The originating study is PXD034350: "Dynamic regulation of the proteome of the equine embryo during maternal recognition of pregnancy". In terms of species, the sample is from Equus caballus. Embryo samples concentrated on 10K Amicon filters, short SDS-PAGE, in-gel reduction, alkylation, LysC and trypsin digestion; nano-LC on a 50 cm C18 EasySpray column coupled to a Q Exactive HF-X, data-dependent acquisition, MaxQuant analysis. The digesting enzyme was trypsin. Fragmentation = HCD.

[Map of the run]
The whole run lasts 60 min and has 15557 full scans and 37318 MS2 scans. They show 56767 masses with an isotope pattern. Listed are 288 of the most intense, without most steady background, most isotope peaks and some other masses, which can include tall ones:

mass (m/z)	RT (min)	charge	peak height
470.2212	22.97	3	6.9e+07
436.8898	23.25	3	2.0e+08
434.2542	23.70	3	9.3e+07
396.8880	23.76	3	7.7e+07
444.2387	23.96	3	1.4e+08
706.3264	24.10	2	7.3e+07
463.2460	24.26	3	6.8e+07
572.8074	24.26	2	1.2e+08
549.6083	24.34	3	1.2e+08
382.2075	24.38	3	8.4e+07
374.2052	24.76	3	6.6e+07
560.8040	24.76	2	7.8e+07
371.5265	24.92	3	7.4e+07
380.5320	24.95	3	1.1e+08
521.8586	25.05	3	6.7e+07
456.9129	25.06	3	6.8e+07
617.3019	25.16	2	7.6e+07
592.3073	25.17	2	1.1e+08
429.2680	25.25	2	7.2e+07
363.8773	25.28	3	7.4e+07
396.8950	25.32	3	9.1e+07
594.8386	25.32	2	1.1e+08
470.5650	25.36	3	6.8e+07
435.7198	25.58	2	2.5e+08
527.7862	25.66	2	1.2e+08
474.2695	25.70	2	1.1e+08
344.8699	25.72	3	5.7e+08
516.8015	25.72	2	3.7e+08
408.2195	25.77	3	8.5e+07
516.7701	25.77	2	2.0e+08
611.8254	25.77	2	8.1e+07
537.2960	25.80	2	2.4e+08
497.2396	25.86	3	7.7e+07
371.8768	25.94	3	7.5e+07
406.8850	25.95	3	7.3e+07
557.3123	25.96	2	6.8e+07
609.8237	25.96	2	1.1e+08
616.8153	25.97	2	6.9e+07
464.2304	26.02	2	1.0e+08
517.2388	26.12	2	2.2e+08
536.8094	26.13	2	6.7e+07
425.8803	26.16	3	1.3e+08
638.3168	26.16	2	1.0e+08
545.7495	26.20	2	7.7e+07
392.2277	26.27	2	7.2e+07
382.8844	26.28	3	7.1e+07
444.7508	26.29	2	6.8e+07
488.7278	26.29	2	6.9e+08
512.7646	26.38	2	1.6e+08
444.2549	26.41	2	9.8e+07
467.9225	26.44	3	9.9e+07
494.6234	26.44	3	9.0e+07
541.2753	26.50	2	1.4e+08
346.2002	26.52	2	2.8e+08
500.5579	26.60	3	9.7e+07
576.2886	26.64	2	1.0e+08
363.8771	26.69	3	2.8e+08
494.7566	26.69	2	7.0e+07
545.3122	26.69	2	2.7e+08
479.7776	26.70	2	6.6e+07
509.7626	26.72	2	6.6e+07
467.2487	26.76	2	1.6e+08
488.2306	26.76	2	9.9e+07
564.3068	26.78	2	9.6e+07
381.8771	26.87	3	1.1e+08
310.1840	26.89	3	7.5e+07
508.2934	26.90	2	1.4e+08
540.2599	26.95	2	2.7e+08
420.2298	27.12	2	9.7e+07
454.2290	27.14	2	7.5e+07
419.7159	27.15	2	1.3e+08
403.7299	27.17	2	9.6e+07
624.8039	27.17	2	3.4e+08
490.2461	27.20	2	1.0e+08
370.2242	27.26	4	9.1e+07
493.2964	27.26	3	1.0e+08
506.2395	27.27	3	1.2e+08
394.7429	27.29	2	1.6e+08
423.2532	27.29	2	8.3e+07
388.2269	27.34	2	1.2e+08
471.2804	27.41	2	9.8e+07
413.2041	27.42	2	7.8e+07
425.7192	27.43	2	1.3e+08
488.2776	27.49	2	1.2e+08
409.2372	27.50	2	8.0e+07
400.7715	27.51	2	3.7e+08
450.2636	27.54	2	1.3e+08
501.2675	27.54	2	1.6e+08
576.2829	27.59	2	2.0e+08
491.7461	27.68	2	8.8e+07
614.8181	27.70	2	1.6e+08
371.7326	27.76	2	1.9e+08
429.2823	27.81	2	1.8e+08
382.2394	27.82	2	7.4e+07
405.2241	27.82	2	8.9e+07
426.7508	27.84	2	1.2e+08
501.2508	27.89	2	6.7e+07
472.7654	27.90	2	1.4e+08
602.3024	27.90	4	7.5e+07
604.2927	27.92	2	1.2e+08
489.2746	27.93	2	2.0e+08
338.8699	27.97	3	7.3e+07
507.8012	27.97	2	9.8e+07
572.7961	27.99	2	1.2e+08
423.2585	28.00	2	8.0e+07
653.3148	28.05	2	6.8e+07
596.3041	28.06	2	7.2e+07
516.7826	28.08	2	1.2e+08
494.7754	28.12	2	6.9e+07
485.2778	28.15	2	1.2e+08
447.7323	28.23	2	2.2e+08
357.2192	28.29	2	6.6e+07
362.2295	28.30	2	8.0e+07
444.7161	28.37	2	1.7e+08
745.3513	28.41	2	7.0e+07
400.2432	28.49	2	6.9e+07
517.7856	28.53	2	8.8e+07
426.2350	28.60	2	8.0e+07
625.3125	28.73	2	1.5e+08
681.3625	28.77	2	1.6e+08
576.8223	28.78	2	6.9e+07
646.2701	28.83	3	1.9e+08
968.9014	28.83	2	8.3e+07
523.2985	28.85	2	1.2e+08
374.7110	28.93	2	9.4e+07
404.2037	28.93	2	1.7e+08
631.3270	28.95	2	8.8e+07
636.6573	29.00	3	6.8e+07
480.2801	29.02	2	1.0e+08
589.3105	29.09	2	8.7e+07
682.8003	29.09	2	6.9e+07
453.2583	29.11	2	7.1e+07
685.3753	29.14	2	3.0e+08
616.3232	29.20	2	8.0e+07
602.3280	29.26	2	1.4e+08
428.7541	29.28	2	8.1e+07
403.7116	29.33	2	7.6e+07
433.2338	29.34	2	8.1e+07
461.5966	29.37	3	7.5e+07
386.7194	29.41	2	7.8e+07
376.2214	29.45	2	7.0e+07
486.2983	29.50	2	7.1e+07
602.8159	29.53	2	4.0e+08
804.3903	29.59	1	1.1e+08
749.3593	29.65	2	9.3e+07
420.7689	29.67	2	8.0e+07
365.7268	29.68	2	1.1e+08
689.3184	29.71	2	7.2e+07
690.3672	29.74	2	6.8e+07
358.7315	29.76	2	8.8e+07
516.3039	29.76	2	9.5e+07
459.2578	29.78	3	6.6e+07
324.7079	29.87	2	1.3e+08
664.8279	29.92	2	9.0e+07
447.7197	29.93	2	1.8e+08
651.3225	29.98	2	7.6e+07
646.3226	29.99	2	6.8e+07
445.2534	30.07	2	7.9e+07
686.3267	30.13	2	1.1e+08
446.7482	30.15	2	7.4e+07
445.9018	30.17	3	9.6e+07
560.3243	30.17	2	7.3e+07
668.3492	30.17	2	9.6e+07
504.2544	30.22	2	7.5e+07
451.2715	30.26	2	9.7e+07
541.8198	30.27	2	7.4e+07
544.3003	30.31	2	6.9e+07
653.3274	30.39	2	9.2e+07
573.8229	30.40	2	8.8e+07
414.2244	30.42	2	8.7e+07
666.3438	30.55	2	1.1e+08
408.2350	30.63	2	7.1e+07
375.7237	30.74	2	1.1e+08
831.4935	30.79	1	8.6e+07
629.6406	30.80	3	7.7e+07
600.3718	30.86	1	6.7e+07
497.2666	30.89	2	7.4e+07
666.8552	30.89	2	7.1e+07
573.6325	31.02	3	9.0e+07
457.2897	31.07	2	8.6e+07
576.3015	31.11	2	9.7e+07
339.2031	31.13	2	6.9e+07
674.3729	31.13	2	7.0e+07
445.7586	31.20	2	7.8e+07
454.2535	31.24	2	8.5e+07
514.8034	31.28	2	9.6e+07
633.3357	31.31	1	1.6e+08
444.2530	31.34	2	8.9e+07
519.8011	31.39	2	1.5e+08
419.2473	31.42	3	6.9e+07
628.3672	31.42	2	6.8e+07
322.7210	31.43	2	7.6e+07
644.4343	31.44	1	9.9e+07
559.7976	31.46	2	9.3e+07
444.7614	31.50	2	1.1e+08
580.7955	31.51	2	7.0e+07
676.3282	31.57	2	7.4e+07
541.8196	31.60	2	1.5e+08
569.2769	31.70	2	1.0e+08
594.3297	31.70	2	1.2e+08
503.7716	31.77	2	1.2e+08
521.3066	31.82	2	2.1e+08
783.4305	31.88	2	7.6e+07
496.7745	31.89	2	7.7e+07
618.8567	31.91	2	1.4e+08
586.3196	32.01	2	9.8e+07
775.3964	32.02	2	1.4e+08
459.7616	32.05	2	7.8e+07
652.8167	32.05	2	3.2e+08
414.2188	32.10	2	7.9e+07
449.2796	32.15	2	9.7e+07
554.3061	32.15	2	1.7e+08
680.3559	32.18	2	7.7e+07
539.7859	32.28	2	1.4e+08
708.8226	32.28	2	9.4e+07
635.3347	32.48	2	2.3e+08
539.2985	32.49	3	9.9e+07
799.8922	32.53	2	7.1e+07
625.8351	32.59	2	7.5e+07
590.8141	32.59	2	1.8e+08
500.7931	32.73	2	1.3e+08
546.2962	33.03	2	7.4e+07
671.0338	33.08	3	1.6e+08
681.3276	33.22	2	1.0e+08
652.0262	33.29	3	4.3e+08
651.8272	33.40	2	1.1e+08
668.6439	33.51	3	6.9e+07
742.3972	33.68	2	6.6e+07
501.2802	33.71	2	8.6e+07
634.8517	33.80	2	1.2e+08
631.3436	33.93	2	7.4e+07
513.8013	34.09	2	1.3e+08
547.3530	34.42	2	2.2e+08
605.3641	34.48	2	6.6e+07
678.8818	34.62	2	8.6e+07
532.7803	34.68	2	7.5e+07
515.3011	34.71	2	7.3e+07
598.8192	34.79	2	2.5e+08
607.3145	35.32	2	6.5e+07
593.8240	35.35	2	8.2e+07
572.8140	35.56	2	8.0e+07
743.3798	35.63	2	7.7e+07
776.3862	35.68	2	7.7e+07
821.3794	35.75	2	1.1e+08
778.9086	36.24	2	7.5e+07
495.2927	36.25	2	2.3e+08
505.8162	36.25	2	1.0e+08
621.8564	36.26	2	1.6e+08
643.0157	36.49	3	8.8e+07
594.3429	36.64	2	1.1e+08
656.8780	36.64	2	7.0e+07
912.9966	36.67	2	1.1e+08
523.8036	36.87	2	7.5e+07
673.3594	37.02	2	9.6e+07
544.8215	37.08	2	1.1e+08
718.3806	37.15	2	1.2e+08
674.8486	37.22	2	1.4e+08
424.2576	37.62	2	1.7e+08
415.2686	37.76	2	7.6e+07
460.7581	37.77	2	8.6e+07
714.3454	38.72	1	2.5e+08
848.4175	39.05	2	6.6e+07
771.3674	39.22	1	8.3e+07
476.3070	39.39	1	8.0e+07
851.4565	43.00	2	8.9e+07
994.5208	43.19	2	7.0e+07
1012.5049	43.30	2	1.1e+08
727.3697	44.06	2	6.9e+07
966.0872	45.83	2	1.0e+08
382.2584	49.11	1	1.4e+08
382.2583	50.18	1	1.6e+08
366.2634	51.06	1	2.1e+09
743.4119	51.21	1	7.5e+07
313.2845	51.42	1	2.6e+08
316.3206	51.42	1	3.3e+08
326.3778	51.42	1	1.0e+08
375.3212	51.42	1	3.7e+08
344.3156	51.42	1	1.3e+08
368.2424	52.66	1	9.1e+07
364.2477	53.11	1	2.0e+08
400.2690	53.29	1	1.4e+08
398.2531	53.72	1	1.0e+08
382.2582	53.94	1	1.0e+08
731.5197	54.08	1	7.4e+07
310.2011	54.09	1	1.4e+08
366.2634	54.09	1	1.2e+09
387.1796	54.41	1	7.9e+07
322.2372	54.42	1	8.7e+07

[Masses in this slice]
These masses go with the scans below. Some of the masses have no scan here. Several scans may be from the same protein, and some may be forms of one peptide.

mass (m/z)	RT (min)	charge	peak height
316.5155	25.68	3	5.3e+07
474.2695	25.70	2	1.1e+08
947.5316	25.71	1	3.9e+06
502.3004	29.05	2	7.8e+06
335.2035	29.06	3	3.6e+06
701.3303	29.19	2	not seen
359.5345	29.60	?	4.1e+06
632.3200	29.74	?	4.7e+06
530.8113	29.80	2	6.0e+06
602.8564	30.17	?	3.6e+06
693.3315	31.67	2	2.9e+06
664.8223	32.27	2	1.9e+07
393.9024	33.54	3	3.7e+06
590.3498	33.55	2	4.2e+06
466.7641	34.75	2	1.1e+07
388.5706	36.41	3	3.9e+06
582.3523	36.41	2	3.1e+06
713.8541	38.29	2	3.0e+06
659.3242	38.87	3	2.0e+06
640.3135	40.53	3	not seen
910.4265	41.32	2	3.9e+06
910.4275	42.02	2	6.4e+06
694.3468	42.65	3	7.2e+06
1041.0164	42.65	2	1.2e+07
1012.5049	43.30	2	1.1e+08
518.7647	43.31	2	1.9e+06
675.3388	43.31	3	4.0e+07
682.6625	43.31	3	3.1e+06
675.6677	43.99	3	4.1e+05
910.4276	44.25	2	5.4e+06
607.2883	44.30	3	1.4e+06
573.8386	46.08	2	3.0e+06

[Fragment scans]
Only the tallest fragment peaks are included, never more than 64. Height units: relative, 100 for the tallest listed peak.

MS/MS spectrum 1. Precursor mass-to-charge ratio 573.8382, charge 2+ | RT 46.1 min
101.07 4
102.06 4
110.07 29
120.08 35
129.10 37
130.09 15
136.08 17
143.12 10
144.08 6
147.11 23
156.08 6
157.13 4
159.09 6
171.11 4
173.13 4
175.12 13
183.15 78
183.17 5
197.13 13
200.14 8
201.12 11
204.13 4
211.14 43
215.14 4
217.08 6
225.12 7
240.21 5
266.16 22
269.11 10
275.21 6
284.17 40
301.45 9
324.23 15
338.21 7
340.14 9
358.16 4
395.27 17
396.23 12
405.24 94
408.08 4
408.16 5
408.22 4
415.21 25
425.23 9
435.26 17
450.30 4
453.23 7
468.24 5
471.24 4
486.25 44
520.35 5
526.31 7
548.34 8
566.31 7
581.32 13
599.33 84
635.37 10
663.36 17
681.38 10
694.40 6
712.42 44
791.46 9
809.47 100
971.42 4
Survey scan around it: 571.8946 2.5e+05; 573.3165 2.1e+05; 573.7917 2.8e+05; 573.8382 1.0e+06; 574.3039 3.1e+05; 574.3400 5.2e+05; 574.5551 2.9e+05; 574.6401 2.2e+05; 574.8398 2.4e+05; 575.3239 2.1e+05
Peaks accounted for:
y1 +K	147.11
y2 +H	284.17
y3 +M	415.21
y4 +A	486.25
y5 +L	599.33
y6 +L	712.42
y7 +P	809.47
y7²⁺	405.24
b2 +[Gln->pyro-Glu]-QL	225.12
b3 +L	338.21
b4 +P	435.26
b5 +L	548.34
y1-H2O	129.10
y1-NH3	130.09
y2-H2O	266.16
y4-H2O	468.24
a2	197.13
a5	520.35
int. LP-CO	183.15
int. LP	211.14
int. MH	269.11
int. LLP	324.23
int. AMH	340.14
int. PLLA	395.27
int. LAMH	453.23
int. PLLAM	526.31
int. PLLAMH	663.36
Imm-Q	101.07
Imm-H	110.07
Proposed peptides: {"[Gln->pyro-Glu]-QLLPLLAMHK": "confident, 99%"}
Source protein: Tartrate-resistant acid phosphatase type 5 (ACP5, F6WFF6)

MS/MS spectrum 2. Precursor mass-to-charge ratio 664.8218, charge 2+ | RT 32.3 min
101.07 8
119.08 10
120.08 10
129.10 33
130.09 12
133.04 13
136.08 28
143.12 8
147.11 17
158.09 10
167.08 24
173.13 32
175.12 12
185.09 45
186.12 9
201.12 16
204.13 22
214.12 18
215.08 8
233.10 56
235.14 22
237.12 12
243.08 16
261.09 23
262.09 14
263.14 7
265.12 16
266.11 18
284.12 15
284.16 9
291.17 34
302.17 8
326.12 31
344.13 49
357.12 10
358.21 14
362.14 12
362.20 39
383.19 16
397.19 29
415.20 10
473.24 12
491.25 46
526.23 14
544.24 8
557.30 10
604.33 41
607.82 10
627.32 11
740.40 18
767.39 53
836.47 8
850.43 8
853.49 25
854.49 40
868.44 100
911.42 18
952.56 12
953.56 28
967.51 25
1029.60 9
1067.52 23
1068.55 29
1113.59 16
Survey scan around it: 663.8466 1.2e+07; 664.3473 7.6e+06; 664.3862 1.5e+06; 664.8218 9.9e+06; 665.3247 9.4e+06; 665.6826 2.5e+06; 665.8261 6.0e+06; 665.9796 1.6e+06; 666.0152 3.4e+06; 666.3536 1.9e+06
Peaks accounted for:
y1 +K	147.11
y2 +G	204.13
y3 +S	291.17
y4 +A	362.20
y5 +E	491.25
y6 +I	604.33
y7 +Y	767.39
y8 +T	868.44
y9 +V	967.51
y10 +T	1068.55
b2 +EM	261.09
b3 +T	362.14
y1-H2O	129.10
y1-NH3	130.09
y2-H2O	186.12
y5-H2O	473.24
y8-H2O	850.43
b2-H2O	243.08
b3-H2O	344.13
b5-H2O	544.24
a2	233.10
int. TV-CO	173.13
int. TV	201.12
int. TY-CO	237.12
int. TY	265.12
int. TVT-H2O	284.16
int. TVT	302.17
Imm-Y	136.08
Proposed peptides: {"EMTVTYIEASGK": "confident, 99%"}
Source protein: Tartrate-resistant acid phosphatase type 5 (ACP5, F6WFF6)

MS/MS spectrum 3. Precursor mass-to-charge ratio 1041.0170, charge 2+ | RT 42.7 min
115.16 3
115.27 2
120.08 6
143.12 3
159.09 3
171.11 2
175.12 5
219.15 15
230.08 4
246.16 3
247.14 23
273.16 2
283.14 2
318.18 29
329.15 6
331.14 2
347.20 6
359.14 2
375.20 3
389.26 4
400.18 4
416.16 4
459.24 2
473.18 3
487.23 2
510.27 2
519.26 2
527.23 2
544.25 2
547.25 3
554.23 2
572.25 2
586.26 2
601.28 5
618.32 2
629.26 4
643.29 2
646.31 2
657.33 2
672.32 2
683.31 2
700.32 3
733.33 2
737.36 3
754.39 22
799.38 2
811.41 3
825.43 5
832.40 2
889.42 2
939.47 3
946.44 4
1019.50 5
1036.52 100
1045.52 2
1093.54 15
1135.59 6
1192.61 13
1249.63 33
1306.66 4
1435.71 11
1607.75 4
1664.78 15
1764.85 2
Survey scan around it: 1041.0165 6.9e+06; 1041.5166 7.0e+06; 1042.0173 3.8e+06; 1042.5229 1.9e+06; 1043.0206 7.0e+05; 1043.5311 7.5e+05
Peaks accounted for:
y1 +R	175.12
y2 +A	246.16
y3 +T	347.20
y4 +Y	510.27
y5 +F	657.33
y6 +P	754.39
y7 +A	825.43
y8 +N	939.47
y9 +P	1036.52
y10 +V	1135.59
y11 +G	1192.61
y12 +G	1249.63
y13 +W	1435.71
y14 +D[Carbamidomethyl]	1607.75
y15 +G	1664.78
b2 +FV	247.14
b3 +A	318.18
b6 +VGD[Carbamidomethyl]	646.31
b7 +W	832.40
b8 +G	889.42
b9 +G	946.44
y6-NH3	737.36
y9-NH3	1019.50
a2	219.15
a6	618.32
int. VA-CO	143.12
int. VA	171.11
int. GD[Carbamidomethyl]	230.08
int. PNA	283.14
int. VGD[Carbamidomethyl]	329.15
int. D[Carbamidomethyl]W-CO	331.14
int. D[Carbamidomethyl]W	359.14
int. AVGD[Carbamidomethyl]	400.18
int. GD[Carbamidomethyl]W	416.16
int. GD[Carbamidomethyl]WG	473.18
Imm-F	120.08
Imm-W	159.09
Proposed peptides: {"FVAVGD[Carbamidomethyl]WGGVPNAPFYTAR": "fairly confident, 90%"}
Source protein: Tartrate-resistant acid phosphatase type 5 (ACP5, F6WFF6)

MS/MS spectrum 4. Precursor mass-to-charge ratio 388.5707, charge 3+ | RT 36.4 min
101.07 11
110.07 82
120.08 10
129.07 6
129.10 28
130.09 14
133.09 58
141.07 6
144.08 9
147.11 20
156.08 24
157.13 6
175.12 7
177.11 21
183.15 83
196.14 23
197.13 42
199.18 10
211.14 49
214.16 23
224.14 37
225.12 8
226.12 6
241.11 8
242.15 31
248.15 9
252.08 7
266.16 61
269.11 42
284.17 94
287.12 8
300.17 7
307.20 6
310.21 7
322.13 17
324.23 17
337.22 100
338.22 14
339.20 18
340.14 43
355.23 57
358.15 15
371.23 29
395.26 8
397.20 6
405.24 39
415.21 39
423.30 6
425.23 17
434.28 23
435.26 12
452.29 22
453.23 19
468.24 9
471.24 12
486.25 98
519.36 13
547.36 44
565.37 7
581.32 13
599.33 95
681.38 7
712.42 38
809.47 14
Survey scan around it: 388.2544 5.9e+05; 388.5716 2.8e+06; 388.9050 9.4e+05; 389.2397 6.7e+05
Relative to scan 1, this peptide measures about 17.03 Da heavier. Recurring here: that scan's y1, y2, y3, y4, y5, y6, y7 and y7²⁺. Shifted by that mass: scan 1's b2 to 242.15, b3 to 355.23, b4 to 452.29, b5 to 565.37.
Peaks accounted for:
y1 +K	147.11
y2 +H	284.17
y3 +M	415.21
y4 +A	486.25
y5 +L	599.33
y5²⁺	300.17
y6 +L	712.42
y7 +P	809.47
y7²⁺	405.24
b2 +QL	242.15
b3 +L	355.23
b4 +P	452.29
b5 +L	565.37
y1-H2O	129.10
y1-NH3	130.09
y2-H2O	266.16
y3-H2O	397.20
y4-H2O	468.24
b2-H2O	224.14
b2-NH3	225.12
b3-H2O	337.22
b4-H2O	434.28
b4-NH3	435.26
b5-H2O	547.36
a1	101.07
a2	214.16
int. LP-CO	183.15
int. LP	211.14
int. MH-CO	241.11
int. MH	269.11
int. LLP	324.23
int. AMH	340.14
int. PLLA	395.26
int. LAMH	453.23
Imm-H	110.07
Proposed peptides: {"QLLPLLAMHK": "confident, 99%"}
Source protein: Tartrate-resistant acid phosphatase type 5 (ACP5, F6WFF6)

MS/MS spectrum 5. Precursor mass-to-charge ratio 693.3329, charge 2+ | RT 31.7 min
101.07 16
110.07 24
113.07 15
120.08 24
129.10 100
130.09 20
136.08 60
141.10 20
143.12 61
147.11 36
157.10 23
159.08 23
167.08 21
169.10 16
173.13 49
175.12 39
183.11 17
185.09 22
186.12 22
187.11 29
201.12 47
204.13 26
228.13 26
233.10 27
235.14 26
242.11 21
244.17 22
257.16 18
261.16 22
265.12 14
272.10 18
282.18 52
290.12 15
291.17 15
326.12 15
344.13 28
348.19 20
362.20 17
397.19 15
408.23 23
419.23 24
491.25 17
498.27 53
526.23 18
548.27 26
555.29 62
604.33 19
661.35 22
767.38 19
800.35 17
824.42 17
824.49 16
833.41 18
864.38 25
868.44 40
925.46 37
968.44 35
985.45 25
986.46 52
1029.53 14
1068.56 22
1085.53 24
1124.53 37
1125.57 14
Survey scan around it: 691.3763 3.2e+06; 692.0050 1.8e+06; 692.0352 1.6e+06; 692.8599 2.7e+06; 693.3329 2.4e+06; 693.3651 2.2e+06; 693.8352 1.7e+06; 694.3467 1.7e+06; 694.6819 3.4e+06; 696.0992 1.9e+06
Compared with scan 2, this peptide measures about 57.02 Da heavier. Recurring here: that scan's y1, y2, y3 and y4. Moved by the same mass: scan 2's y5 to 548.27, y6 to 661.35, y7 to 824.42, y8 to 925.46.
Peaks accounted for:
y1 +K	147.11
y2 +G	204.13
y3 +S	291.17
y4 +A	362.20
y5 +E[Carbamidomethyl]	548.27
y6 +I	661.35
y7 +Y	824.42
y8 +T	925.46
y1-H2O	129.10
y1-NH3	130.09
y2-H2O	186.12
y2-NH3	187.11
b3-H2O	344.13
a2	233.10
Imm-Y	136.08
Proposed peptides: {"EMTVTYIE[Carbamidomethyl]ASGK": "leaning, 65%"}
Source protein: Tartrate-resistant acid phosphatase type 5 (ACP5, F6WFF6), if the peptide is right

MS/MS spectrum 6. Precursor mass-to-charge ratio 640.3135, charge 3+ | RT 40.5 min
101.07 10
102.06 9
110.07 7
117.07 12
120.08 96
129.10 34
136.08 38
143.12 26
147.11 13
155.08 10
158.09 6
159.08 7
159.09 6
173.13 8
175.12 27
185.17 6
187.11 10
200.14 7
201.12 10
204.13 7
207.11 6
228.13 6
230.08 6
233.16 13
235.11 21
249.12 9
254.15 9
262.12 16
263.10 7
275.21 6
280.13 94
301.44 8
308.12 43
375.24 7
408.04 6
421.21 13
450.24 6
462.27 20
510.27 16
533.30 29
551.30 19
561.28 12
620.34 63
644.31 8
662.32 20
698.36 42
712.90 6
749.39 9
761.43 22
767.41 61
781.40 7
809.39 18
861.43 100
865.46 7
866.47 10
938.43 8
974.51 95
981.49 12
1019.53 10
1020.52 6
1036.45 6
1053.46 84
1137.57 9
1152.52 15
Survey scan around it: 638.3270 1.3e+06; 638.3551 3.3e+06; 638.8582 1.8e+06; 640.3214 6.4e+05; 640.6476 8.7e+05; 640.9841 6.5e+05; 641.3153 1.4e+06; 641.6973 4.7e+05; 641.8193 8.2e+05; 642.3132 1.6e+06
Peaks accounted for:
y1 +R	175.12
y3 +SL	375.24
y4 +S	462.27
y5 +A	533.30
y6 +S	620.34
y7 +F	767.41
y8 +V	866.47
y9 +D	981.49
b4	561.28
b5 +T	662.32
b6 +F	809.39
b7 +E	938.43
b8 +D	1053.46
b9 +V	1152.52
y1-NH3	158.09
y7-H2O	749.39
b5-H2O	644.31
b8-NH3	1036.45
a6	781.40
Imm-Q	101.07
Imm-E	102.06
Imm-F	120.08
Proposed peptides: {"RFQETFEDVFSASSLR": "confident, 99%"}
Source protein: Tartrate-resistant acid phosphatase type 5 (ACP5, F6WFF6)

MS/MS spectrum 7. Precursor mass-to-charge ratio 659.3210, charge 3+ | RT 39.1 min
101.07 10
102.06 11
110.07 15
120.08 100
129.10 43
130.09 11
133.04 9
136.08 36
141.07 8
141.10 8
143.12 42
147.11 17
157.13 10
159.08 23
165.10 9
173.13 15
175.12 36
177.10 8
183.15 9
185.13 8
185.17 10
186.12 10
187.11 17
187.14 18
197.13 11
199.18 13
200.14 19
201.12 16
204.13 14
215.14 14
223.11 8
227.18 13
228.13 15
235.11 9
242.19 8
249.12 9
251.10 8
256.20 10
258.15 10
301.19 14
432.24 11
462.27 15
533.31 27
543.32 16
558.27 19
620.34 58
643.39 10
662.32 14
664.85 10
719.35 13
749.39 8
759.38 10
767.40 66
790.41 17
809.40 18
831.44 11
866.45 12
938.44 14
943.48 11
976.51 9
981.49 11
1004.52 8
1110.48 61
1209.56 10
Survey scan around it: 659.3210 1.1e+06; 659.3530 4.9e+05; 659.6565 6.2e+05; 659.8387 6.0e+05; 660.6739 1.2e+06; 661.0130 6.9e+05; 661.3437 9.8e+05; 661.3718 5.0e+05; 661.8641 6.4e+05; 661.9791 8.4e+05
Compared with scan 6, this peptide measures about 57.02 Da heavier. Recurring here: scan 6's b5, b6, b7, y1, y4, y5, y6 and y7. Shifted by that mass: scan 6's b8 to 1110.48, b9 to 1209.56.
Peaks accounted for:
y1 +R	175.12
y4 +SSL	462.27
y5 +A	533.31
y6 +S	620.34
y7 +F	767.40
b3 +RFQ	432.24
b5 +ET	662.32
b6 +F	809.40
b7 +E	938.44
b8 +D[Carbamidomethyl]	1110.48
b9 +V	1209.56
y5-H2O²⁺	258.15
y7-H2O	749.39
Imm-Q	101.07
Imm-E	102.06
Imm-F	120.08
Proposed peptides: {"RFQETFED[Carbamidomethyl]VFSASSLR": "leaning, 65%", "RFQETFE[Carbamidomethyl]DVFSASSLR": "doubtful, 10%"}
Source protein: Tartrate-resistant acid phosphatase type 5 (ACP5, F6WFF6), if the peptide is right

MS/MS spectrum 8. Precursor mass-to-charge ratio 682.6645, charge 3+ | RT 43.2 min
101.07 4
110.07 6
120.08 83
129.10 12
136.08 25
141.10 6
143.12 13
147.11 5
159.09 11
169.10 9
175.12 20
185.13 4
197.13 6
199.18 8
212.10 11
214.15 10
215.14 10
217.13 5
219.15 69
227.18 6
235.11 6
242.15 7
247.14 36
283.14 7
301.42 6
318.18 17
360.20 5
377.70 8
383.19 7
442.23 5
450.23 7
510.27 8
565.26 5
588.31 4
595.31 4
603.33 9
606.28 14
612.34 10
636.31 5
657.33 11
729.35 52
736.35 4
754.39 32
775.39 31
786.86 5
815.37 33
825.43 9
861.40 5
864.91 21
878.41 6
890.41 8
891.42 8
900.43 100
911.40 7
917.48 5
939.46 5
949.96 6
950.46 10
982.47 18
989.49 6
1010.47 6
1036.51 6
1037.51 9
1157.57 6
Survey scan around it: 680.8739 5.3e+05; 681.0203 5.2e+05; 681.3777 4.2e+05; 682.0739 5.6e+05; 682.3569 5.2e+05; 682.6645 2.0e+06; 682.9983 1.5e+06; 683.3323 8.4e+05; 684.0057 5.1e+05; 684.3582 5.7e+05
Peaks accounted for: no assignments
Proposed peptides: no reliable match

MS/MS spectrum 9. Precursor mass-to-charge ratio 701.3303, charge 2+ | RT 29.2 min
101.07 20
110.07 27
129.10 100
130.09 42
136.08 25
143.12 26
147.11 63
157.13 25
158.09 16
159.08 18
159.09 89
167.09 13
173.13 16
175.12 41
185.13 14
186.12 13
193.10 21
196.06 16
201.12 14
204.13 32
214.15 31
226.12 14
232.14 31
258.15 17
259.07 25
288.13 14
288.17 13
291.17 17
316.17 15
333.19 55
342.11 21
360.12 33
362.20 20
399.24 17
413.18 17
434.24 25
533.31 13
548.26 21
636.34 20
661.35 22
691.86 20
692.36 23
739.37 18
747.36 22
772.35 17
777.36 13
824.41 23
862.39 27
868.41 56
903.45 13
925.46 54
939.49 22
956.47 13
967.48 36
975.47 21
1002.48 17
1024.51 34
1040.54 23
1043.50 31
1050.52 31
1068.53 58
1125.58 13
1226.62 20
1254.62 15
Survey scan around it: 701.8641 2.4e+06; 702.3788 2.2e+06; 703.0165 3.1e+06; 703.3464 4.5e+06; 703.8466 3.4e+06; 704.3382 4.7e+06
Against scan 2, the neutral mass is about 73.02 Da heavier. The peaks in common include scan 2's y1, y2, y3 and y4.
Peaks accounted for:
y1 +K	147.11
y2 +G	204.13
y3 +S	291.17
y4 +A	362.20
y5 +E[Carbamidomethyl]	548.26
y6 +I	661.35
y7 +Y	824.41
y8 +T	925.46
y10 +TV	1125.58
y1-H2O	129.10
y1-NH3	130.09
y2-H2O	186.12
y11-H2O	1254.62
b2-H2O	259.07
b3-H2O	360.12
Imm-Y	136.08
Proposed peptides: {"EM[Oxidation]TVTYIE[Carbamidomethyl]ASGK": "fairly confident, 90%"}
Source protein: Tartrate-resistant acid phosphatase type 5 (ACP5, F6WFF6)

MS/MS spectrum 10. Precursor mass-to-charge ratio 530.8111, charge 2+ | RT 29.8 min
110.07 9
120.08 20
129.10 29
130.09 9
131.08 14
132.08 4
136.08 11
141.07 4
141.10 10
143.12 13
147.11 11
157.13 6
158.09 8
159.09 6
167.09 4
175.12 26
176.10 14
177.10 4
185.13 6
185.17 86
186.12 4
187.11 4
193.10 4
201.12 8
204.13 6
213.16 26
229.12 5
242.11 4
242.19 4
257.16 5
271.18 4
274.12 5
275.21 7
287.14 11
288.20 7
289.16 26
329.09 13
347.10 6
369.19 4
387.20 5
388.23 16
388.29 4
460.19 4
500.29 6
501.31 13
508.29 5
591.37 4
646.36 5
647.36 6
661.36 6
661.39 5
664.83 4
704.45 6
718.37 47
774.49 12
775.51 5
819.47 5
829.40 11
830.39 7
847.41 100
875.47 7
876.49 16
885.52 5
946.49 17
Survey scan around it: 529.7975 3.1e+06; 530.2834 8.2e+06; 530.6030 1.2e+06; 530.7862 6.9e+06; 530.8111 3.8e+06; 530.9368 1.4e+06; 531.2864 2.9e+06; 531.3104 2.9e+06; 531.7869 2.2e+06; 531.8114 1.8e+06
Peaks accounted for:
y1 +K	147.11
y2 +K	275.21
y3 +L	388.29
y6 +LSW	774.49
b2 +[Carbamidomethyl]-TQ	287.14
y1-H2O	129.10
y1-NH3	130.09
y7-NH3	885.52
a1	131.08
Imm-W	159.09
Proposed peptides: {"[Carbamidomethyl]-TQLSWLKK": "tentative, 40%"}
Source protein: Tartrate-resistant acid phosphatase type 5 (ACP5, F6WFF6), if the peptide is right

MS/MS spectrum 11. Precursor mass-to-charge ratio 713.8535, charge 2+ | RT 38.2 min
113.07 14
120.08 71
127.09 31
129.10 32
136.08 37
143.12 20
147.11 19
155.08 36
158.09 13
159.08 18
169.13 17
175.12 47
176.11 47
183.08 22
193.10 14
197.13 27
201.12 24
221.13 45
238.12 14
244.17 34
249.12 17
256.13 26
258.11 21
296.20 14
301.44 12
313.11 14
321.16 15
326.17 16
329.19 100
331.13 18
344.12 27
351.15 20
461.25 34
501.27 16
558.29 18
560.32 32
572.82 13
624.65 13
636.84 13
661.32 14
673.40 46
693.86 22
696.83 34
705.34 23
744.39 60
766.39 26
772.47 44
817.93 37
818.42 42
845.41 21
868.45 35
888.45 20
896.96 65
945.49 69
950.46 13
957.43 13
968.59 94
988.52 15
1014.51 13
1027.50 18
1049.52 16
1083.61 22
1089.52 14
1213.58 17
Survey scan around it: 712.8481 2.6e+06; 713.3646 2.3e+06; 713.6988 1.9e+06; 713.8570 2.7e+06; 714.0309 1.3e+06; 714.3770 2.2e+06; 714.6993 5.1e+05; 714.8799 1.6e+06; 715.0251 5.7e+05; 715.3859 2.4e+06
Peaks accounted for:
y1 +R	175.12
y6	766.39
y8 +NF	1027.50
y9 +W	1213.58
b4	661.32
b6 +PS	845.41
b8 +PF	1089.52
y1-NH3	158.09
y2-NH3	321.16
prec-NH3²⁺	705.34
Imm-F	120.08
Imm-Y	136.08
Proposed peptides: {"[Carbamidomethyl]-RWNFPSPFYR": "leaning, 65%"}
Source protein: Tartrate-resistant acid phosphatase type 5 (ACP5, F6WFF6), if the peptide is right

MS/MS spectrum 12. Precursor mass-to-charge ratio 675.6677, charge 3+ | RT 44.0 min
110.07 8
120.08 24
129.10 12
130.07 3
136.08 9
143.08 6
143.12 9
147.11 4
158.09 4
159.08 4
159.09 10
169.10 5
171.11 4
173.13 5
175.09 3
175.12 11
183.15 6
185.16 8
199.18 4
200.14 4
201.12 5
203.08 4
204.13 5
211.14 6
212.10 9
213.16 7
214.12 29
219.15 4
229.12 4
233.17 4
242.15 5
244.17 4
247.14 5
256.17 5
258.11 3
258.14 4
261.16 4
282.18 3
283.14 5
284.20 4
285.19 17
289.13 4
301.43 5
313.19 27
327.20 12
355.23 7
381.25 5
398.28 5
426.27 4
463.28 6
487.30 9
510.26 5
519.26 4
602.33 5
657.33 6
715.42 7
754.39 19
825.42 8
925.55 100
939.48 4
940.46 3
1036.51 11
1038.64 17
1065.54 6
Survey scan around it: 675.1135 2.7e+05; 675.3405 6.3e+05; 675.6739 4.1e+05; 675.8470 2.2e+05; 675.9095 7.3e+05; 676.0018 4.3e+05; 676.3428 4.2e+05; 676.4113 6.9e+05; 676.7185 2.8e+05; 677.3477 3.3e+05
Against scan 3, the neutral mass is about 56.04 Da lighter. Shared peaks include scan 3's b2, y1, y4, y5, y6 and y7.
Peaks accounted for:
y1 +R	175.12
y4 +YTA	510.26
y5 +F	657.33
y6 +P	754.39
y7 +A	825.42
y8 +N[Deamidated]	940.46
y9²⁺ +P	519.26
y18²⁺	939.48
b2 +FV	247.14
y1-NH3	158.09
a2	219.15
int. GGV	214.12
int. VAVG	327.20
Imm-F	120.08
Imm-Y	136.08
Imm-W	159.09
Proposed peptides: {"FVAVGDWGGVPN[Deamidated]APFYTAR": "fairly confident, 85%"}
Source protein: Tartrate-resistant acid phosphatase type 5 (ACP5, F6WFF6)

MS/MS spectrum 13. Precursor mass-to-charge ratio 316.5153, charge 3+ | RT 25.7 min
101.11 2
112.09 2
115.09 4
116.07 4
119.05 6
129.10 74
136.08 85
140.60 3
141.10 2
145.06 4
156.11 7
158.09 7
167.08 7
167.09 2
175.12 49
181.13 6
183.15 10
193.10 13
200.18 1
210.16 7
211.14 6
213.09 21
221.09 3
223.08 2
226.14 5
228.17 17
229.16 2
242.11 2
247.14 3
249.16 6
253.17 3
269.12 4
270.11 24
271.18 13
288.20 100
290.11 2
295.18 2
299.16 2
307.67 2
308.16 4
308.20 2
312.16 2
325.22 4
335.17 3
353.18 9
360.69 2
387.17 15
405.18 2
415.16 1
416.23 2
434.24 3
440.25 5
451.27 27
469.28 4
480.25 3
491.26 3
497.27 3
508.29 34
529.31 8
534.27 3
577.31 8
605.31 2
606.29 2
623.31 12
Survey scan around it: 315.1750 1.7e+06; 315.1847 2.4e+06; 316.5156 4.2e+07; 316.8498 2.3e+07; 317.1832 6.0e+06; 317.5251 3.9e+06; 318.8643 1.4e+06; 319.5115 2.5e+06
Peaks accounted for:
y1 +R	175.12
y2 +L	288.20
y3 +Y	451.27
y3²⁺	226.14
y4 +G	508.29
y5 +N[Deamidated]	623.31
y6²⁺ +P	360.69
b2 +KV	228.17
b3 +P	325.22
b4 +N[Deamidated]	440.25
b5 +G	497.27
y1-NH3	158.09
y2-NH3	271.18
y3-NH3	434.24
y4-NH3	491.26
y5-NH3	606.29
b2-H2O	210.16
b2-NH3	211.14
b5-NH3	480.25
a1	101.11
a2	200.18
a5	469.28
int. GY-CO	193.10
int. PN[Deamidated]	213.09
int. GY	221.09
int. PN[Deamidated]G	270.11
int. VPN[Deamidated]	312.16
Imm-R-NH3	112.09
Imm-Y	136.08
Proposed peptides: {"KVPN[Deamidated]GYLR": "confident, 99%"}
Source protein: Tartrate-resistant acid phosphatase type 5 (ACP5, F6WFF6)

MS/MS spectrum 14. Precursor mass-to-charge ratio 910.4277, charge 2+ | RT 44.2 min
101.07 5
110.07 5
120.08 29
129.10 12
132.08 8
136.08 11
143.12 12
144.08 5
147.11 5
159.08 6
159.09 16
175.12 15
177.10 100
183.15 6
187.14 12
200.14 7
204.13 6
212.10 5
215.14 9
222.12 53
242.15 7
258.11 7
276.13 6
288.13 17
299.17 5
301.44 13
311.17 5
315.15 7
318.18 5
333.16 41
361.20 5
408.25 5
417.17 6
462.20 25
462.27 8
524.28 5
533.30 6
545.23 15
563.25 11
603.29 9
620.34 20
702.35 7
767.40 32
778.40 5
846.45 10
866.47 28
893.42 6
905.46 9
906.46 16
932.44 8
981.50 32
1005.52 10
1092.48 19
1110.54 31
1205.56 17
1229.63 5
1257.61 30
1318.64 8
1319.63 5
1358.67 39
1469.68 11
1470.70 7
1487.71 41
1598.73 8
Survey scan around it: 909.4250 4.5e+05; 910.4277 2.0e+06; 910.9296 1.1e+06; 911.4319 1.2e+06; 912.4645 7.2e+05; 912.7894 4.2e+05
Against scan 6, the neutral mass is about 99.08 Da lighter. The peaks in common include scan 6's y1, y4, y5, y6, y7, y8 and y9. Moved by the same mass: that scan's b4 to 462.20 (b3 here), b5 to 563.25 (b4 here).
Peaks accounted for:
y1 +R	175.12
y4 +SSL	462.27
y5 +A	533.30
y6 +S	620.34
y7 +F	767.40
y8 +V	866.47
y9 +D	981.50
y10 +E	1110.54
y11 +F	1257.61
y12 +T	1358.67
y13 +E	1487.71
b2 +[Carbamidomethyl]-FQ	333.16
b3 +E	462.20
b4 +T	563.25
y13-H2O	1469.68
y14-NH3	1598.73
b2-H2O	315.15
b4-H2O	545.23
a1	177.10
int. SA	159.08
int. QE	258.11
Imm-Q	101.07
Imm-F	120.08
Proposed peptides: {"[Carbamidomethyl]-FQETFEDVFSASSLR": "leaning, 70%"}
Source protein: Tartrate-resistant acid phosphatase type 5 (ACP5, F6WFF6), if the peptide is right

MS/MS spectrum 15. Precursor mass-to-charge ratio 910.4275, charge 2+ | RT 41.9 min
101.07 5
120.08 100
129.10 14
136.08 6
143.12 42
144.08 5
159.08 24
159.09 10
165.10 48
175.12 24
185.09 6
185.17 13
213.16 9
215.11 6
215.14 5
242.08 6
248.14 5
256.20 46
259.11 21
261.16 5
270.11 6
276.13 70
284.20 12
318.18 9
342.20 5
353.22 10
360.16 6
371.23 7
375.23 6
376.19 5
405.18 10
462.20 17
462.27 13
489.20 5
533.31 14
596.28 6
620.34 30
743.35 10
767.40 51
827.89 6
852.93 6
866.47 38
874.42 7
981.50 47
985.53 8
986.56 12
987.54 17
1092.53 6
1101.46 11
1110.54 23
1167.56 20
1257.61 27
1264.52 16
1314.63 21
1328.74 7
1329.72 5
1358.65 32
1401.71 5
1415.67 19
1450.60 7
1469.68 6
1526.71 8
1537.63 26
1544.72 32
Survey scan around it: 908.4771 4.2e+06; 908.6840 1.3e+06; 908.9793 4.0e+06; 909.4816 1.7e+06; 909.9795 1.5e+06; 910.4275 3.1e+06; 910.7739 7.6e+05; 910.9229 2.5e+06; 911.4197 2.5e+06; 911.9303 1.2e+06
Against scan 6, the neutral mass is about 99.08 Da lighter. The peaks in common include scan 6's y1, y3, y4, y5, y6, y7, y8 and y9. Moved by the same mass: scan 6's b4 to 462.20 (b3 here).
Peaks accounted for:
y1 +R	175.12
y3 +SL	375.23
y4 +S	462.27
y5 +A	533.31
y6 +S	620.34
y7 +F	767.40
y8 +V	866.47
y9 +D	981.50
y10 +E	1110.54
y11 +F	1257.61
y12 +T	1358.65
y13 +E[Carbamidomethyl]	1544.72
b2 +FQ	276.13
b3 +E[Carbamidomethyl]	462.20
y10-H2O	1092.53
y13-H2O	1526.71
y14-H2O²⁺	827.89
b2-NH3	259.11
a2	248.14
int. SA	159.08
Imm-Q	101.07
Imm-F	120.08
Proposed peptides: {"FQE[Carbamidomethyl]TFEDVFSASSLR": "leaning, 70%"}
Source protein: Tartrate-resistant acid phosphatase type 5 (ACP5, F6WFF6), if the peptide is right

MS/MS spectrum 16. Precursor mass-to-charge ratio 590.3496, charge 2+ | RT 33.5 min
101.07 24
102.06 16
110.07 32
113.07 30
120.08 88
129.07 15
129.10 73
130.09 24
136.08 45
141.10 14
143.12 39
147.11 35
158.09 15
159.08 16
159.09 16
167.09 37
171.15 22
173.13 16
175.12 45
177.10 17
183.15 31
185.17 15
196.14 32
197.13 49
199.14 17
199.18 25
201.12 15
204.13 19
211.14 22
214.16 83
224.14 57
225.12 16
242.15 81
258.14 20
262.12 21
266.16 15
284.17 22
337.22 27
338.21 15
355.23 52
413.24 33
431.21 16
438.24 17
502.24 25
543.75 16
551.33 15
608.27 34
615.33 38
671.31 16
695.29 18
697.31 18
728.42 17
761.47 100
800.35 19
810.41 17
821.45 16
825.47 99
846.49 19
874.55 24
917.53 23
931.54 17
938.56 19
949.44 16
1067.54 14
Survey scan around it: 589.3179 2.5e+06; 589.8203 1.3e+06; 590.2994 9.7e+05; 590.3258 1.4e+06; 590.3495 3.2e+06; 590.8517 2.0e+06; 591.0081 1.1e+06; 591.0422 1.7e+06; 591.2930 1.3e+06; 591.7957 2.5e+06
Compared with scan 4, this peptide measures about 15.99 Da heavier. Recurring here: that scan's b2, b3, y1 and y2. Moved by the same mass: that scan's y3 to 431.21, y4 to 502.24, y5 to 615.33, y6 to 728.42, y7 to 825.47.
Peaks accounted for:
y1 +K	147.11
y2 +H	284.17
y3 +M[Oxidation]	431.21
y4 +A	502.24
y5 +L	615.33
y6 +L	728.42
y7 +P	825.47
y7²⁺	413.24
y8 +L	938.56
b2 +QL	242.15
b3 +L	355.23
y1-H2O	129.10
y1-NH3	130.09
y2-H2O	266.16
y4-CH4SO	438.24
y5-CH4SO	551.33
y7-CH4SO	761.47
y8-CH4SO	874.55
b2-H2O	224.14
b2-NH3	225.12
b3-H2O	337.22
b3-NH3	338.21
a1	101.07
a2	214.16
Imm-H	110.07
Proposed peptides: {"QLLPLLAM[Oxidation]HK": "confident, 99%"}
Source protein: Tartrate-resistant acid phosphatase type 5 (ACP5, F6WFF6)

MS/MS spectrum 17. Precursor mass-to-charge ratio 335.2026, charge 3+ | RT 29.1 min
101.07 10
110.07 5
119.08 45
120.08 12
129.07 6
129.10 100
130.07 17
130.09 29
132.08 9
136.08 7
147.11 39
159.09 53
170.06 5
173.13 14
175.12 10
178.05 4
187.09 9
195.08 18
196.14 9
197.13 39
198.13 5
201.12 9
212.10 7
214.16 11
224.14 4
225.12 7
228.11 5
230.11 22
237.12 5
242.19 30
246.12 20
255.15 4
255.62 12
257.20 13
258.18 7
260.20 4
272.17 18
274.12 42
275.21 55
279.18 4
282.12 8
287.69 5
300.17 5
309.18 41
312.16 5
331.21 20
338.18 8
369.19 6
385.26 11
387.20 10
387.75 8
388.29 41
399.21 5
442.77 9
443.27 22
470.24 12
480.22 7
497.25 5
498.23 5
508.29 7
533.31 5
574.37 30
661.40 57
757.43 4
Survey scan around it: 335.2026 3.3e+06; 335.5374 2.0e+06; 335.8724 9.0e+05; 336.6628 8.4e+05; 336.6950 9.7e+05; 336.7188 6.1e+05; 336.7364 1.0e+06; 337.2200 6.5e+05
Peaks accounted for:
y1 +K	147.11
y2 +K	275.21
y3 +L	388.29
y4 +W	574.37
y4²⁺	287.69
y5 +S	661.40
y5²⁺	331.21
y6²⁺ +L	387.75
b2 +TQ	230.11
y1-H2O	129.10
y1-NH3	130.09
y2-H2O	257.20
y2-NH3	258.18
y4-NH3²⁺	279.18
y7-H2O²⁺	442.77
y7-NH3²⁺	443.27
b2-H2O	212.10
int. LSW-H2O	369.19
int. LSW	387.20
Imm-Q	101.07
Imm-W	159.09
Proposed peptides: {"TQLSWLKK": "confident, 99%"}
Source protein: Tartrate-resistant acid phosphatase type 5 (ACP5, F6WFF6)

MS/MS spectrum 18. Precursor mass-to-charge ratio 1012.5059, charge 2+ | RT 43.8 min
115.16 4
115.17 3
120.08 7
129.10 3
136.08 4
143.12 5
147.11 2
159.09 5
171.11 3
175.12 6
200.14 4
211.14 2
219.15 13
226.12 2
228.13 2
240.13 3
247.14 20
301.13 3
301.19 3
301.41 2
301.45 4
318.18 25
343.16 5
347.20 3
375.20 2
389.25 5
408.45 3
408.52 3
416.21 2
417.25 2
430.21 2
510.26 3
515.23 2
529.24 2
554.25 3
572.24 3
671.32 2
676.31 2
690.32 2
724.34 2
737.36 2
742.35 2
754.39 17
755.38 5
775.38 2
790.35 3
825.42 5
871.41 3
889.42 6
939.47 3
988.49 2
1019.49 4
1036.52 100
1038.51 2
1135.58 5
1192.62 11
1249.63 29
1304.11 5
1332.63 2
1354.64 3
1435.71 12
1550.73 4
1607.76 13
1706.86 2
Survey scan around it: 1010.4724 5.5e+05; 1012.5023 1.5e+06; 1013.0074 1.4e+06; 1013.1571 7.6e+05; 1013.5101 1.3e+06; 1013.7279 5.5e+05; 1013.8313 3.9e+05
Compared with scan 3, this peptide measures about 57.02 Da lighter. Shared peaks include scan 3's y6, y7, y8, y9, y10, y11, y12 and y13. Moved by the same mass: that scan's b7 to 775.38, b9 to 889.42, y14 to 1550.73, y15 to 1607.76.
Peaks accounted for:
y1 +R	175.12
y3 +TA	347.20
y4 +Y	510.26
y6 +PF	754.39
y7 +A	825.42
y8 +N	939.47
y9 +P	1036.52
y10 +V	1135.58
y11 +G	1192.62
y12 +G	1249.63
y13 +W	1435.71
y14 +D	1550.73
y15 +G	1607.76
y16 +V	1706.86
b2 +FV	247.14
b3 +A	318.18
b4 +V	417.25
b7 +GDW	775.38
b9 +GG	889.42
b10 +V	988.49
y6-NH3	737.36
y9-NH3	1019.49
b9-H2O	871.41
a2	219.15
a4	389.25
int. VA-CO	143.12
int. VA	171.11
int. AVG	228.13
int. WGG	301.13
int. AVGD	343.16
int. NAPF	430.21
int. PNAPFY	690.32
Imm-F	120.08
Imm-Y	136.08
Imm-W	159.09
Proposed peptides: {"FVAVGDWGGVPNAPFYTAR": "confident, 99%"}
Source protein: Tartrate-resistant acid phosphatase type 5 (ACP5, F6WFF6)

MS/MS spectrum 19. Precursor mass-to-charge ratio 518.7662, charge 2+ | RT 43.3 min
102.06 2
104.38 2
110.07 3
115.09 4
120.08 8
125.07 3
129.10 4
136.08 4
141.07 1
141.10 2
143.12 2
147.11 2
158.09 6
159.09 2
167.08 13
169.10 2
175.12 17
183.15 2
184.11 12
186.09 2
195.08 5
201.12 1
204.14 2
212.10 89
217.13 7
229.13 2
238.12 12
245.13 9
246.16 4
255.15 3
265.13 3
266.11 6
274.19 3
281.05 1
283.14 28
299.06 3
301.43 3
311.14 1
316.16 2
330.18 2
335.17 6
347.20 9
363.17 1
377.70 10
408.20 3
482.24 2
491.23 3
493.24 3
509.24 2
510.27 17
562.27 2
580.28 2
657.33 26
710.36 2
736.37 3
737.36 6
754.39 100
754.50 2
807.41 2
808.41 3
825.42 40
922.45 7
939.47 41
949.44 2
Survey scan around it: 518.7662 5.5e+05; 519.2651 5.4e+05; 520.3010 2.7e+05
Relative to scan 18, this peptide measures about 987.48 Da lighter. The two peak together, so the shorter may have broken off the longer in the ion source. Shared peaks include scan 18's y1, y3, y4, y6, y7 and y8.
Peaks accounted for:
y1 +R	175.12
y2 +A	246.16
y3 +T	347.20
y4 +Y	510.27
y5 +F	657.33
y6 +P	754.39
y6²⁺	377.70
y7 +A	825.42
y8 +N	939.47
b2 +PN	212.10
b3 +A	283.14
y1-NH3	158.09
y2-NH3	229.13
y3-NH3	330.18
y4-NH3	493.24
y6-H2O	736.37
y6-NH3	737.36
y7-H2O	807.41
y8-NH3	922.45
b2-NH3	195.08
b3-H2O	265.13
b3-NH3	266.11
b4-NH3	363.17
a2	184.11
a3	255.15
int. AP-CO	141.10
int. AP	169.10
int. NA	186.09
int. PF-CO	217.13
int. PF	245.13
int. FY	311.14
int. APF	316.16
int. PFYT	509.24
int. PFYTA	580.28
Imm-F	120.08
Imm-Y	136.08
Proposed peptides: {"PNAPFYTAR": "confident, 99%"}
Source protein: Tartrate-resistant acid phosphatase type 5 (ACP5, F6WFF6)

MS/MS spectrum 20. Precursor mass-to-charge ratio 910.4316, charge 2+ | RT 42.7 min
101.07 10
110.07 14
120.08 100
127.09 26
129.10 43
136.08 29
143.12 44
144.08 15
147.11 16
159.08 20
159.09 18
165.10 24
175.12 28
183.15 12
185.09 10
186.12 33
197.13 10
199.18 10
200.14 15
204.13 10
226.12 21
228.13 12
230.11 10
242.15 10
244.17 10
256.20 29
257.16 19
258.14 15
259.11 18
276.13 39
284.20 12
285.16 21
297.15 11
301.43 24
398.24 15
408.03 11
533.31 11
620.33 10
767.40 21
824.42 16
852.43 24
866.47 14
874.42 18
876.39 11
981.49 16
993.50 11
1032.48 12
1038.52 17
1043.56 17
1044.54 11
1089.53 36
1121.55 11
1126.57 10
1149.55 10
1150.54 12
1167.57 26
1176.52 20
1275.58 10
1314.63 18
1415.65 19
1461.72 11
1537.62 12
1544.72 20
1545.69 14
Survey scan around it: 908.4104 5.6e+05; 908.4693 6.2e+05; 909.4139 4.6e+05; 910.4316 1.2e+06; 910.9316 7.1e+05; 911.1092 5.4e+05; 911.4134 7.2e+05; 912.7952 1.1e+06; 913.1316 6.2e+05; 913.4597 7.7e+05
Relative to scan 6, this peptide measures about 99.07 Da lighter. Recurring here: that scan's y1, y5, y6, y7 and y8.
Peaks accounted for:
y1 +R	175.12
y5	533.31
y6 +S	620.33
y7 +F	767.40
y8 +V	866.47
y9 +D[Carbamidomethyl]	1038.52
y10 +E	1167.57
y11 +F	1314.63
y12 +T	1415.65
y13 +E	1544.72
b2 +FQ	276.13
y10-H2O	1149.55
y10-NH3	1150.54
b2-NH3	259.11
Imm-Q	101.07
Imm-F	120.08
Proposed peptides: {"FQETFED[Carbamidomethyl]VFSASSLR": "tentative, 55%", "FQETFE[Carbamidomethyl]DVFSASSLR": "doubtful, 20%"}
Source protein: Tartrate-resistant acid phosphatase type 5 (ACP5, F6WFF6), if the peptide is right

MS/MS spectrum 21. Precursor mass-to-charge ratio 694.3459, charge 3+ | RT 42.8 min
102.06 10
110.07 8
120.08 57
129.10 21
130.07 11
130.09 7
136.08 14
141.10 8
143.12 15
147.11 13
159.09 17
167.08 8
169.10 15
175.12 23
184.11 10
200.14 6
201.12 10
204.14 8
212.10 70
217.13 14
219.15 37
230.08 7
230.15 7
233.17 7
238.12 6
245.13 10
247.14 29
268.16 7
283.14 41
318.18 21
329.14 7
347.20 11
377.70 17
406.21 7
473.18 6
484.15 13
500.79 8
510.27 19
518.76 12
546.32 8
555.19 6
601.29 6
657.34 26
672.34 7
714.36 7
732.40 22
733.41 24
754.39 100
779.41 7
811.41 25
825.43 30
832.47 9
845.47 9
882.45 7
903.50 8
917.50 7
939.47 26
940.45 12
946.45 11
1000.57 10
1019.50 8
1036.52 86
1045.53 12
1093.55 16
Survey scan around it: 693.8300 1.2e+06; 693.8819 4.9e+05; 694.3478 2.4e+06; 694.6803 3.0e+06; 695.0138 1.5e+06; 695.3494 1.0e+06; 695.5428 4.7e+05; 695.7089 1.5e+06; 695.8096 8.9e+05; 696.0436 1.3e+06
The same neutral mass as scan 3, at another charge and at about the same time. The peaks in common include scan 3's y1, y3, y4, y5, y6, y7, y8 and y9.
Peaks accounted for:
y1 +R	175.12
y3 +TA	347.20
y4 +Y	510.27
y5 +F	657.34
y6 +P	754.39
y6²⁺	377.70
y7 +A	825.43
y8 +N	939.47
y9 +P	1036.52
y9²⁺	518.76
b2 +FV	247.14
b3 +A	318.18
b9	946.45
y9-NH3	1019.50
a2	219.15
int. AP-CO	141.10
int. AP	169.10
int. PN-CO	184.11
int. PN	212.10
int. PF-CO	217.13
int. GD[Carbamidomethyl]	230.08
int. PF	245.13
int. PNA	283.14
int. VGD[Carbamidomethyl]	329.14
int. GD[Carbamidomethyl]WG	473.18
Imm-F	120.08
Imm-Y	136.08
Imm-W	159.09
Proposed peptides: {"FVAVGD[Carbamidomethyl]WGGVPNAPFYTAR": "leaning, 65%"}
Source protein: Tartrate-resistant acid phosphatase type 5 (ACP5, F6WFF6), if the peptide is right

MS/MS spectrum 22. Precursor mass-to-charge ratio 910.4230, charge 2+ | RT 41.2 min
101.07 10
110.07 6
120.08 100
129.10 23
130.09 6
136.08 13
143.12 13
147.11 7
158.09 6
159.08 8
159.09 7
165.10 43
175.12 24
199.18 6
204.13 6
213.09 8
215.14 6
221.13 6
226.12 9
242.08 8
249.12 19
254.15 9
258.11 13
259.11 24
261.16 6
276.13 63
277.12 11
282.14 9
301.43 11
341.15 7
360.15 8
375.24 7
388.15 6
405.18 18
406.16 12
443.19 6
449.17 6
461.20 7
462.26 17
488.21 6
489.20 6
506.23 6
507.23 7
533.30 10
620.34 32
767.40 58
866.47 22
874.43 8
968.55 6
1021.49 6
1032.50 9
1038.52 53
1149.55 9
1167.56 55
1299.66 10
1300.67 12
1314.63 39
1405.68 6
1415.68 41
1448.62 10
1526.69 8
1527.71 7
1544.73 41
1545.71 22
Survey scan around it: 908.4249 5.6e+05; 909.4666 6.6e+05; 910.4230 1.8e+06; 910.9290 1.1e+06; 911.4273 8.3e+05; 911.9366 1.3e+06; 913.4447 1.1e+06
Against scan 6, this peptide measures about 99.09 Da lighter. Shared peaks include that scan's y1, y3, y4, y5, y6, y7 and y8.
Peaks accounted for:
y1 +R	175.12
y3 +SL	375.24
y4 +S	462.26
y5 +A	533.30
y6 +S	620.34
y7 +F	767.40
y8 +V	866.47
y9 +D[Carbamidomethyl]	1038.52
y10 +E	1167.56
y11 +F	1314.63
y12 +T	1415.68
y13 +E	1544.73
b2 +FQ	276.13
b3 +E	405.18
b4 +T	506.23
y1-NH3	158.09
y9-NH3	1021.49
y10-H2O	1149.55
b2-NH3	259.11
b3-NH3	388.15
b4-H2O	488.21
b4-NH3	489.20
int. SA	159.08
int. TF-CO	221.13
int. TF	249.12
int. QE	258.11
int. FE	277.12
int. FED[Carbamidomethyl]	449.17
Imm-Q	101.07
Imm-F	120.08
Proposed peptides: {"FQETFED[Carbamidomethyl]VFSASSLR": "fairly confident, 90%"}
Source protein: Tartrate-resistant acid phosphatase type 5 (ACP5, F6WFF6)

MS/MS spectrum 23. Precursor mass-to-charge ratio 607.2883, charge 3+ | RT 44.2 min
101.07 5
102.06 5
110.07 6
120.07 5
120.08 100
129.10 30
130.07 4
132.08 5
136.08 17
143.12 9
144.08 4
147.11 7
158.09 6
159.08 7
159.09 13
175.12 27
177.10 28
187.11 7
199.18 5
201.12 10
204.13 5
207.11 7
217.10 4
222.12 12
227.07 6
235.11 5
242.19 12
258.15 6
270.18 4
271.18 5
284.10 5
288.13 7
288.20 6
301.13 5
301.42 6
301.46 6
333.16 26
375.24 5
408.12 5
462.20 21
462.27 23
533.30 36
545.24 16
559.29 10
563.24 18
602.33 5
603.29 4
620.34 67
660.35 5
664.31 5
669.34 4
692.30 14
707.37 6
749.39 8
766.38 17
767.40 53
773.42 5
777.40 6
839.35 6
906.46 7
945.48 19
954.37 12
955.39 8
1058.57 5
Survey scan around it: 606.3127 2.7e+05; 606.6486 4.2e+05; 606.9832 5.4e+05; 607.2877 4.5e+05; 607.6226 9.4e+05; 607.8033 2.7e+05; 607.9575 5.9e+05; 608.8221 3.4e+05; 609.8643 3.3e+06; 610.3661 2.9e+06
The same neutral mass as scan 22, at another charge, but 3 min later. A modification may sit on another residue here, which would move the fragments between the two sites. The peaks in common include that scan's y1, y3, y4, y5, y6 and y7.
Peaks accounted for:
y1 +R	175.12
y2 +L	288.20
y3 +S	375.24
y4 +S	462.27
y5 +A	533.30
y6 +S	620.34
y7 +F	767.40
b2 +[Carbamidomethyl]-FQ	333.16
b3 +E	462.20
b4 +T	563.24
b6 +FE	839.35
y1-NH3	158.09
y2-NH3	271.18
y6-H2O	602.33
y7-H2O	749.39
b4-H2O	545.24
b5-H2O	692.30
a1	177.10
int. SA	159.08
int. SL	201.12
int. FS-CO	207.11
int. FS-H2O	217.10
int. FS	235.11
Imm-Q	101.07
Imm-E	102.06
Imm-F	120.08
Proposed peptides: {"[Carbamidomethyl]-FQETFEDVFSASSLR": "leaning, 75%"}
Source protein: Tartrate-resistant acid phosphatase type 5 (ACP5, F6WFF6), if the peptide is right

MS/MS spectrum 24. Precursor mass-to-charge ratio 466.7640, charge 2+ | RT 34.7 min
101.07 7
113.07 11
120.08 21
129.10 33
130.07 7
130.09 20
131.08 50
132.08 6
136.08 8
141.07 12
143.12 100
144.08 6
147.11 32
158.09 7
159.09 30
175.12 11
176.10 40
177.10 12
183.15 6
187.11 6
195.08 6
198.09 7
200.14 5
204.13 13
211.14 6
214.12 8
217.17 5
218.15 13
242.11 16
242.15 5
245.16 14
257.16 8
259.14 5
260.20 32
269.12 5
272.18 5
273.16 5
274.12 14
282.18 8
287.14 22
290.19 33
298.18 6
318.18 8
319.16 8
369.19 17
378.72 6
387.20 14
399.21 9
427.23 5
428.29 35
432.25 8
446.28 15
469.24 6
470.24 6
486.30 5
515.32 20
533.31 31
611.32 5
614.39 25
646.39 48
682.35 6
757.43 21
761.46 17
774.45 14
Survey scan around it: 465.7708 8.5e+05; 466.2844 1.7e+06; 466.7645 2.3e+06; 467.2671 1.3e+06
Peaks accounted for:
y1 +K	147.11
y2 +L	260.20
y3 +W	446.28
y4 +S	533.31
y5 +L	646.39
y6 +Q	774.45
b2 +[Carbamidomethyl]-TQ	287.14
y1-H2O	129.10
y1-NH3	130.09
y6-NH3	757.43
y6-H2O²⁺	378.72
b2-H2O	269.12
b4-H2O	469.24
a1	131.08
a2	259.14
int. LSW-H2O	369.19
int. LSW	387.20
Imm-Q	101.07
Imm-W	159.09
Proposed peptides: {"[Carbamidomethyl]-TQLSWLK": "fairly confident, 90%"}
Source protein: Tartrate-resistant acid phosphatase type 5 (ACP5, F6WFF6)

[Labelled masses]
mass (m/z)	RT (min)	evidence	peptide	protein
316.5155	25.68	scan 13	KVPN[Deamidated]GYLR	ACP5
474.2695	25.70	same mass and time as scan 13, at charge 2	KVPN[Deamidated]GYLR	ACP5
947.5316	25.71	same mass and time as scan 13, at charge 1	KVPN[Deamidated]GYLR	ACP5
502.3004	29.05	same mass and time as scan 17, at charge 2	TQLSWLKK	ACP5
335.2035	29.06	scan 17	TQLSWLKK	ACP5
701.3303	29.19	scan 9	EM[Oxidation]TVTYIE[Carbamidomethyl]ASGK	ACP5
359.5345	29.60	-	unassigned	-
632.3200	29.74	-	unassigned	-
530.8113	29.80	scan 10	[Carbamidomethyl]-TQLSWLKK (only a guess)	ACP5, if the peptide is right
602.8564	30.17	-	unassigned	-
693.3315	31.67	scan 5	EMTVTYIE[Carbamidomethyl]ASGK (uncertain)	ACP5, if the peptide is right
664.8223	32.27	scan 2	EMTVTYIEASGK	ACP5
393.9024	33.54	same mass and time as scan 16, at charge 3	QLLPLLAM[Oxidation]HK	ACP5
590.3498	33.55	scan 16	QLLPLLAM[Oxidation]HK	ACP5
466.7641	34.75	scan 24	[Carbamidomethyl]-TQLSWLK	ACP5
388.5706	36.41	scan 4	QLLPLLAMHK	ACP5
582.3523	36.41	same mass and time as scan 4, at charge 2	QLLPLLAMHK	ACP5
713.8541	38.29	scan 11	[Carbamidomethyl]-RWNFPSPFYR (uncertain)	ACP5, if the peptide is right
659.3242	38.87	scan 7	RFQETFED[Carbamidomethyl]VFSASSLR (uncertain)	ACP5, if the peptide is right
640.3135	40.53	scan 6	RFQETFEDVFSASSLR	ACP5
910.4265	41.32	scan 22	FQETFED[Carbamidomethyl]VFSASSLR	ACP5
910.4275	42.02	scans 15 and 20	FQE[Carbamidomethyl]TFEDVFSASSLR (uncertain)	ACP5, if the peptide is right
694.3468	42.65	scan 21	FVAVGD[Carbamidomethyl]WGGVPNAPFYTAR (uncertain)	ACP5, if the peptide is right
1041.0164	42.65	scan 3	FVAVGD[Carbamidomethyl]WGGVPNAPFYTAR	ACP5
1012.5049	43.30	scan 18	FVAVGDWGGVPNAPFYTAR	ACP5
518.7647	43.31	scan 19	PNAPFYTAR	ACP5
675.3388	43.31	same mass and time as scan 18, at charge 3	FVAVGDWGGVPNAPFYTAR	ACP5
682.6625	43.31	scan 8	unassigned	-
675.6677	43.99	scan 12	FVAVGDWGGVPN[Deamidated]APFYTAR	ACP5
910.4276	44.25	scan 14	[Carbamidomethyl]-FQETFEDVFSASSLR (uncertain)	ACP5, if the peptide is right
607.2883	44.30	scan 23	[Carbamidomethyl]-FQETFEDVFSASSLR (uncertain)	ACP5, if the peptide is right
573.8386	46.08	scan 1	[Gln->pyro-Glu]-QLLPLLAMHK	ACP5

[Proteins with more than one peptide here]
- Scans 1, 2, 3, 4, 6, 9, 12, 13, 16, 17, 18, 19, 22 and 24: 9 peptides of Tartrate-resistant acid phosphatase type 5 (ACP5, F6WFF6). These scans cover residues 28-46, 85-100, 183-190, 223-232, 273-280 and 301-312 of its 335 residues. Scans 5, 7, 10, 11, 14, 15, 20, 21 and 23 may belong here too.